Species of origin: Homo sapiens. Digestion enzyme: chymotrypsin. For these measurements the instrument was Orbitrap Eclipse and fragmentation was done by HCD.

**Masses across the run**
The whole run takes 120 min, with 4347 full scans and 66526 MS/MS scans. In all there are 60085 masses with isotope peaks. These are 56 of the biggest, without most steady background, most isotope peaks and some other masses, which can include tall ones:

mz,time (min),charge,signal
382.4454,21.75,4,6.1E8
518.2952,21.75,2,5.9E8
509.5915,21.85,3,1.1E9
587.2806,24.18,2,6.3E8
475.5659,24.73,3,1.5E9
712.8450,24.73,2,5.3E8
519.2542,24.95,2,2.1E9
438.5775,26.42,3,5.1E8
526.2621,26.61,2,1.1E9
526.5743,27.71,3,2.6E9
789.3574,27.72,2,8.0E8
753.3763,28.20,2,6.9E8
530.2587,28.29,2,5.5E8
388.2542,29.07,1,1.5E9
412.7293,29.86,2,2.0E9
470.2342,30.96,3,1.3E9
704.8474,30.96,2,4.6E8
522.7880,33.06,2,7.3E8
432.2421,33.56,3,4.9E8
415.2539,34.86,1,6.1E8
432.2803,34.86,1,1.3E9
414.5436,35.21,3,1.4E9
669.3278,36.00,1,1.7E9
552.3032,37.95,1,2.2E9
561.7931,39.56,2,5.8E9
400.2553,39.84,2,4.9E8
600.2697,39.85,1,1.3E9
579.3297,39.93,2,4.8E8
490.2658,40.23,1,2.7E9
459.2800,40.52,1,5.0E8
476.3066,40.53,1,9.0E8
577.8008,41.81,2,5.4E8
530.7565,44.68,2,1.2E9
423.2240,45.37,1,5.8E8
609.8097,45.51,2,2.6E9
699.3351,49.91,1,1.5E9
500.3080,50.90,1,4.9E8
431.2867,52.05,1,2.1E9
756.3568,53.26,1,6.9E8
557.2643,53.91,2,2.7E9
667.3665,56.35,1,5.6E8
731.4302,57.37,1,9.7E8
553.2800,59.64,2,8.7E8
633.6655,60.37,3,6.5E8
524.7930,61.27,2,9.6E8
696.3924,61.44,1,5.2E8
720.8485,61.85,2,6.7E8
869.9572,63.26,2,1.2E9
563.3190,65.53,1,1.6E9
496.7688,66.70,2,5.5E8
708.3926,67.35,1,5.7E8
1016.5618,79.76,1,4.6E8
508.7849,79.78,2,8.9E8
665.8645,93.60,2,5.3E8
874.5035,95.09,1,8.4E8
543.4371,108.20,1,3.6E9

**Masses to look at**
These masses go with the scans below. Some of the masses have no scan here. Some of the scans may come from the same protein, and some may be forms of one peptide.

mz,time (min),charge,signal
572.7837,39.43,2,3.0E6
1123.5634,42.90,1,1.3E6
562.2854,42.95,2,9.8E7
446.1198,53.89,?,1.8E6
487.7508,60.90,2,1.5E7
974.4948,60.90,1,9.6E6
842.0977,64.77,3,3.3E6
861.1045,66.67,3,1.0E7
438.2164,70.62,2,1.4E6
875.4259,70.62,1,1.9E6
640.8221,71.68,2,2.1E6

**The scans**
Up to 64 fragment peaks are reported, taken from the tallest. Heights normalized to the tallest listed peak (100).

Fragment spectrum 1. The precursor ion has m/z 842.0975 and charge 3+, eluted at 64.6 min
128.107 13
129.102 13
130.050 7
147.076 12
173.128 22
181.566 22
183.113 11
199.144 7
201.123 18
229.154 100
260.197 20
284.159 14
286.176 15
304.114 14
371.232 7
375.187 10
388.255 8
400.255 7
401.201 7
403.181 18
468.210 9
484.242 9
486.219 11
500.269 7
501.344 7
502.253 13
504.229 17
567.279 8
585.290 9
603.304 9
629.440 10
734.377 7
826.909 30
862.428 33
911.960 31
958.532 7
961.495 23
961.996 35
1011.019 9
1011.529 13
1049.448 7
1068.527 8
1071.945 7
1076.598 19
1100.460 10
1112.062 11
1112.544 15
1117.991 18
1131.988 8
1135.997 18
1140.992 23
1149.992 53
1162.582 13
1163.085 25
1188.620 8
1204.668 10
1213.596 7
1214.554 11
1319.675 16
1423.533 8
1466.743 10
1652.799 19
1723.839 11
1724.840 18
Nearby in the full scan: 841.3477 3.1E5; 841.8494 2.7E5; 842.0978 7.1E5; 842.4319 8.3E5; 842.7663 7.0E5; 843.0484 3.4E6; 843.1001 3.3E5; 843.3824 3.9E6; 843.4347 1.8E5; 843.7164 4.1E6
Putative peptide: VTTSDVVVAGEFDQGSSSEKIQKL (confident)
Source protein: Chymotrypsinogen A (P00766, Bos taurus), a common contaminant
Peak annotations:
- y18^2 iso1, 961.996
- y16^2, 862.428
- y17^2, 911.960
- y15^2, 826.909
- y22^2 iso1, 1163.085
- y18^2, 961.495
- a2, 173.128
- y2, 260.197
- y10, 1076.598
- y15, 1652.799
- y16 iso1, 1724.840
- b2, 201.123
- int. TSDV, 403.181
- b5, 504.229
- y12, 1319.675
- int. TSD, 304.114
- b3-H2O, 284.159
- y19^2 iso1, 1011.529
- y22^2, 1162.582
- y16, 1723.839
- b2-H2O, 183.113
- b5-H2O, 486.219
- y21^2, 1112.062
- y13, 1466.743
- y5, 629.440
- b6-H2O, 585.290
- b6, 603.304
- y19^2, 1011.019
- y3, 388.255
- y4, 501.344
- y3-NH3, 371.232
- int. SDVV, 401.201
- int. VV, 199.144

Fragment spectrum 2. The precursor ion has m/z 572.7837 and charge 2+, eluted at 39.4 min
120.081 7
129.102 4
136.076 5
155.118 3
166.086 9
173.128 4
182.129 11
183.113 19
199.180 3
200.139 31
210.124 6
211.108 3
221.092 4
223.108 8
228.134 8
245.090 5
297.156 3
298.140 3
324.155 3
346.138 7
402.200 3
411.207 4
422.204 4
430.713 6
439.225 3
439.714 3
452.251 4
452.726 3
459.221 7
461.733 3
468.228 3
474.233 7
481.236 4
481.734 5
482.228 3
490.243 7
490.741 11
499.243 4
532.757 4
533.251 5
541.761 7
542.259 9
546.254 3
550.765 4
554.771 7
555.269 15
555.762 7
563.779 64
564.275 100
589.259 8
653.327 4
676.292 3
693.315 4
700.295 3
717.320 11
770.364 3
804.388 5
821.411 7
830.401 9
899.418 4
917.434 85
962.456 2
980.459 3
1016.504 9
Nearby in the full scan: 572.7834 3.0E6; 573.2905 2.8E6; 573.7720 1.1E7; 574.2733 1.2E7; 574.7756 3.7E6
Putative peptide: QVSLQDKTGF + a sodium ion in place of a proton (+21.982 Da) (site open) (probable)
Source protein: Chymotrypsinogen A (P00766, Bos taurus) (or a close relative), a common contaminant
Peak annotations:
- parent-NH3^2, 564.275
- y8, 917.434
- parent-H2O^2, 563.779
- a2, 200.139
- y6, 717.320
- y9, 1016.504
- y7, 830.401
- y1, 166.086
- b2, 228.134
- y2, 223.108
- y5, 589.259
- imm. F, 120.081
- b9^2, 490.243
- y8^2, 459.221
- b7, 821.411
- b2-H2O, 210.124
- b9-NH3^2, 481.734
- b7-NH3, 804.388
- b6, 693.315
- y8-H2O, 899.418
- y4, 452.251
- b7^2, 411.207
- b9-H2O^2, 481.236
- b6-NH3, 676.292
- y3, 324.155
- b8^2, 461.733
- y6-NH3, 700.295
- b8-H2O^2, 452.726
- b2-NH3, 211.108
- b3-NH3, 298.140
- b7-H2O^2, 402.200
- b3-H2O, 297.156
- b9-NH3, 962.456

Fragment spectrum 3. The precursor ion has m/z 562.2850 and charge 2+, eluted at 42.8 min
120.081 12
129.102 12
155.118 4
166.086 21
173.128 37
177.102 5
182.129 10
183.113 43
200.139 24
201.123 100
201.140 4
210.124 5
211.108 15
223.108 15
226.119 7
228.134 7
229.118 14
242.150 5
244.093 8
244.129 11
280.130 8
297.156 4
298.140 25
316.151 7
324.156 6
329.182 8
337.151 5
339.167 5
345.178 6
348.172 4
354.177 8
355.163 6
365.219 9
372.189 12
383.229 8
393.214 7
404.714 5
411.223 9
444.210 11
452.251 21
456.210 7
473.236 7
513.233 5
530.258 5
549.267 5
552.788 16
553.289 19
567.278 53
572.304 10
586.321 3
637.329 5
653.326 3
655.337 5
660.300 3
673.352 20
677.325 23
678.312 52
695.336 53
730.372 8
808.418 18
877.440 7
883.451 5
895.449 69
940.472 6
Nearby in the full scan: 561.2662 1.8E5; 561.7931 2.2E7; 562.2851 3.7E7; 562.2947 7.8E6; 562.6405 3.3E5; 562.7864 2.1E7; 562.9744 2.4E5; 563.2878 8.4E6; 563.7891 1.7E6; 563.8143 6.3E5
Relative to scan 2, this peptide measures about 21.00 Da lighter. The peaks in common include that scan's y1, y2, y3 and y4.
Putative peptide: Q[Deamidated]VSLQDKTGF (confident)
Source protein: Chymotrypsinogen A (P00766, Bos taurus) (or a close relative), a common contaminant
Peak annotations:
- a2, 201.123
- y8, 895.449
- y5, 567.278
- y6, 695.336
- y6-NH3, 678.312
- b3-H2O, 298.140
- y6-H2O, 677.325
- y1, 166.086
- y4, 452.251
- y7, 808.418
- y2, 223.108
- b2-H2O, 211.108
- b2, 229.118
- int. QDK, 372.189
- imm. F, 120.081
- int. DK, 244.129
- int. SLQD, 444.210
- b4-H2O, 411.223
- int. SLQ, 329.182
- int. QD, 244.093
- y8-H2O, 877.440
- b3, 316.151
- int. QDKT, 473.236
- b9-H2O, 940.472
- y3, 324.156
- int. DKT, 345.178
- int. LQ, 242.150
- b8-H2O, 883.451
- y6-H2O^2, 339.167
- y7^2, 404.714
- y5-H2O, 549.267
- y6^2, 348.172

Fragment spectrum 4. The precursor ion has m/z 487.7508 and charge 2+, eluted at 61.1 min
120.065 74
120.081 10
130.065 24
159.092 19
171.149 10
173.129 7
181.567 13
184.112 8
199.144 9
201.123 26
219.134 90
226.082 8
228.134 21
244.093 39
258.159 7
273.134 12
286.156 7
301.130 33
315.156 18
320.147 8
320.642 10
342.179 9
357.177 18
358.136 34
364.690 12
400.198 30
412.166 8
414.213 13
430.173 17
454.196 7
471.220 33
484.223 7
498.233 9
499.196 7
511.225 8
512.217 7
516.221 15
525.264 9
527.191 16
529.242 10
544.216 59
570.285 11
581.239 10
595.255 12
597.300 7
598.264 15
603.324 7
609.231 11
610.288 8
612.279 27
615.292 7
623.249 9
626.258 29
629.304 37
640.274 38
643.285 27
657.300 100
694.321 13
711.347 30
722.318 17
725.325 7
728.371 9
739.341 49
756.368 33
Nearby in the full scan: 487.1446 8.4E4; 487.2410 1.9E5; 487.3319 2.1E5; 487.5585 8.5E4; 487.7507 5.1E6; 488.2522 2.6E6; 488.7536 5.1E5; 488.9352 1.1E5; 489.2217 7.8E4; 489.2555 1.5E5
Putative peptide: INENWVVT (confident)
Source protein: Chymotrypsinogen A (P00766, Bos taurus), a common contaminant
Peak annotations:
- b5, 657.300
- y2, 219.134
- y1, 120.065
- int. NENW, 544.216
- b6-NH3, 739.341
- b5-NH3, 640.274
- a5, 629.304
- int. NEN, 358.136
- b4, 471.220
- b6, 756.368
- int. NWV, 400.198
- y2-H2O, 201.123
- b2, 228.134
- imm. W, 159.092
- b3, 357.177
- int. ENW, 430.173
- int. ENWV, 529.242
- a6, 728.371
- b4-NH3, 454.196

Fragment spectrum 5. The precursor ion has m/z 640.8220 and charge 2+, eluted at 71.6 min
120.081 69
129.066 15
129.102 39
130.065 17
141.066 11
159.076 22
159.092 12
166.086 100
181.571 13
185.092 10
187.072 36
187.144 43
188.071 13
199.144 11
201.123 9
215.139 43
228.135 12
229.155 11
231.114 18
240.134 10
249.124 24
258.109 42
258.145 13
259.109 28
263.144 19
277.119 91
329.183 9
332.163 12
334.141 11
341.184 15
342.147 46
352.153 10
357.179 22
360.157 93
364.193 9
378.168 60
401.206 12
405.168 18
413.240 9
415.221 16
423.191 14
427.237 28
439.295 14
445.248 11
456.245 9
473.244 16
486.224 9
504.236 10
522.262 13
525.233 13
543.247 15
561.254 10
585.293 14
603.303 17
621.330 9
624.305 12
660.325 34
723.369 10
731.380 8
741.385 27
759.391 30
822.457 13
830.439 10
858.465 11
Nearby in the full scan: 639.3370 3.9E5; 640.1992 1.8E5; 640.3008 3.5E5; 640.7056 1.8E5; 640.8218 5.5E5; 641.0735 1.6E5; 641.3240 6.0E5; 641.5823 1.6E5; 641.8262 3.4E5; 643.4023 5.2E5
Putative peptide: GVTTSDVVVAGEF (confident)
Source protein: Chymotrypsinogen A (P00766, Bos taurus), a common contaminant
Peak annotations:
- y1, 166.086
- y2-H2O, 277.119
- imm. F, 120.081
- int. AGE, 258.109
- a2, 129.102
- b7, 660.325
- b8, 759.391
- b8-H2O, 741.385
- int. VAGE, 357.179
- b4-H2O, 341.184
- b6-H2O, 543.247
- y4, 423.191
- y5, 522.262
- b3, 258.145
- int. VAG, 228.135
- int. SDVV, 401.206
- b9, 858.465
- y3-H2O, 334.141
- b6, 561.254
- y3, 352.153
- b3-H2O, 240.134
- int. DVVV, 413.240
- y6, 621.330

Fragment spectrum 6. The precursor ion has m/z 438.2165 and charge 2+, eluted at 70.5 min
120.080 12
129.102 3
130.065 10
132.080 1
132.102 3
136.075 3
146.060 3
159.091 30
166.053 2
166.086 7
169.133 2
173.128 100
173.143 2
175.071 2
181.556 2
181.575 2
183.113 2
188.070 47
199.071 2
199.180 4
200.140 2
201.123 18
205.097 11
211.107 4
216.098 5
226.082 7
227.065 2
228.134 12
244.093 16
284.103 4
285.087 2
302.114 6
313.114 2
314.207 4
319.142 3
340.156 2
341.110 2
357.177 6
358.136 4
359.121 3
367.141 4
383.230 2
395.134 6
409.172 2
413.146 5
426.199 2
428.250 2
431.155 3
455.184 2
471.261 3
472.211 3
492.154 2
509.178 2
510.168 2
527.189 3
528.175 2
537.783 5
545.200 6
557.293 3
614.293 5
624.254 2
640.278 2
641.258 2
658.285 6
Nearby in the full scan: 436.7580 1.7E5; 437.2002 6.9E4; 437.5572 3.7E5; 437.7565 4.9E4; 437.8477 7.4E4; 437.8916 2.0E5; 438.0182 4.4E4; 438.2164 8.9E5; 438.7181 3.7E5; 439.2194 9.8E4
Putative peptide: SLINENW (confident)
Source protein: Chymotrypsinogen A (P00766, Bos taurus), a common contaminant
Peak annotations:
- a2, 173.128
- imm. W, 159.091
- b2, 201.123
- int. NE, 244.093
- int. IN, 228.134
- y1, 205.097
- int. NE-H2O, 226.082
- y5-NH3, 658.285
- int. INE, 357.177
- y4-NH3, 545.200
- y2-NH3, 302.114
- int. NE-CO, 216.098
- int. NEN, 358.136
- b3, 314.207
- b5, 557.293
- y2, 319.142
- y3-NH3, 431.155
- b2-H2O, 183.113
- int. IN-CO, 200.140
- b4, 428.250

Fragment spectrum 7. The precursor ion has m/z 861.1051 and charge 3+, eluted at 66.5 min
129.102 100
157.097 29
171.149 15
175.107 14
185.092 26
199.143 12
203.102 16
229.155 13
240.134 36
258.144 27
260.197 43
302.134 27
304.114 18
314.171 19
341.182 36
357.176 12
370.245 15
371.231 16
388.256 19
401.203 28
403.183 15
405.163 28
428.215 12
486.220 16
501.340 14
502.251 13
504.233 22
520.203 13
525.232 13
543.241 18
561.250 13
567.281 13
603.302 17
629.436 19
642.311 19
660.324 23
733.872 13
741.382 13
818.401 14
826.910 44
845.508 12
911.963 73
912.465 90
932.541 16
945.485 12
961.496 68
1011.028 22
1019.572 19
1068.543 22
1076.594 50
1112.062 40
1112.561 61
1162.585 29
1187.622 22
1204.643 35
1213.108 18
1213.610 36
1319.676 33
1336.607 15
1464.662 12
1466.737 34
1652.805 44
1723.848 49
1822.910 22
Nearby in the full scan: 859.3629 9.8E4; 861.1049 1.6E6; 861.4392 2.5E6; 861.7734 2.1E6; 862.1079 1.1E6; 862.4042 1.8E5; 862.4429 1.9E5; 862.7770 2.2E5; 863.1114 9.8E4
Against scan 1, the neutral mass is about 57.02 Da heavier. Recurring here: that scan's y15, y15^2, y16, y17^2, y18^2, y19^2, y21^2 and y22^2. Shifted by that mass: that scan's b2 to 258.144 (b3 here), b5 to 561.250 (b6 here), b6 to 660.324 (b7 here).
Putative peptide: GVTTSDVVVAGEFDQGSSSEKIQKL (confident)
Source protein: Chymotrypsinogen A (P00766, Bos taurus), a common contaminant
Peak annotations:
- a2, 129.102
- y17^2 iso1, 912.465
- y17^2, 911.963
- y18^2, 961.496
- y21^2 iso1, 1112.561
- y10, 1076.594
- y16, 1723.848
- y15, 1652.805
- y15^2, 826.910
- y2, 260.197
- y21^2, 1112.062
- y23^2 iso1, 1213.610
- b4-H2O, 341.182
- b3-H2O, 240.134
- y11, 1204.643
- y13, 1466.737
- y12, 1319.676
- y22^2, 1162.585
- b2, 157.097
- int. TTSD, 405.163
- int. SDVV, 401.203
- b3, 258.144
- int. SDV, 302.134
- int. TT-H2O, 185.092
- b7, 660.324
- y19^2, 1011.028
- y11-NH3, 1187.622
- y20^2, 1068.543
- y17, 1822.910
- b7-H2O, 642.311
- y5, 629.436
- y3, 388.256
- y9, 1019.572
- int. DVV, 314.171
- y23^2, 1213.108
- b6-H2O, 543.241
- int. TSD, 304.114
- y8, 932.541
- int. TT, 203.102
- y3-NH3, 371.231
- int. VV-CO, 171.149
- int. TSDV, 403.183
- y3-H2O, 370.245
- y4, 501.340
- int. TT-CO, 175.107
- y15-NH3^2, 818.401
- y13^2, 733.872
- b6, 561.250
- b8-H2O, 741.382
- int. EFDQ, 520.203
- b5-H2O, 428.215
- int. VV, 199.143
- int. VAGE, 357.176
- y7, 845.508

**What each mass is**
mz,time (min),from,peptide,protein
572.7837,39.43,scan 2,QVSLQDKTGF with a sodium ion in place of a proton (+21.982 Da); the site is not settled,"Chymotrypsinogen A (P00766) of Bos taurus (or a close relative), a contaminant"
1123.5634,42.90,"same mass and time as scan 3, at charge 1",Q[Deamidated]VSLQDKTGF,"Chymotrypsinogen A (P00766) of Bos taurus (or a close relative), a contaminant"
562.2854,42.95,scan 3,Q[Deamidated]VSLQDKTGF,"Chymotrypsinogen A (P00766) of Bos taurus (or a close relative), a contaminant"
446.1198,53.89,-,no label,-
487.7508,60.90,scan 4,INENWVVT,"Chymotrypsinogen A (P00766) of Bos taurus, a contaminant"
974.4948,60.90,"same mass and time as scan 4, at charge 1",INENWVVT,"Chymotrypsinogen A (P00766) of Bos taurus, a contaminant"
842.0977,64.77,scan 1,VTTSDVVVAGEFDQGSSSEKIQKL,"Chymotrypsinogen A (P00766) of Bos taurus, a contaminant"
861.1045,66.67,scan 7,GVTTSDVVVAGEFDQGSSSEKIQKL,"Chymotrypsinogen A (P00766) of Bos taurus, a contaminant"
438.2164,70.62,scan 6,SLINENW,"Chymotrypsinogen A (P00766) of Bos taurus, a contaminant"
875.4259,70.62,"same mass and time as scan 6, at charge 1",SLINENW,"Chymotrypsinogen A (P00766) of Bos taurus, a contaminant"
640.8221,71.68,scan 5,GVTTSDVVVAGEF,"Chymotrypsinogen A (P00766) of Bos taurus, a contaminant"

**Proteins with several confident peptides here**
- Scans 1, 2, 3, 4, 5, 6 and 7: 6 peptides of Chymotrypsinogen A (P00766, Bos taurus), a common contaminant. These scans cover residues 30-39, 45-54 and 59-83 of its 245 residues. 1 of the peptides could also come from a close relative.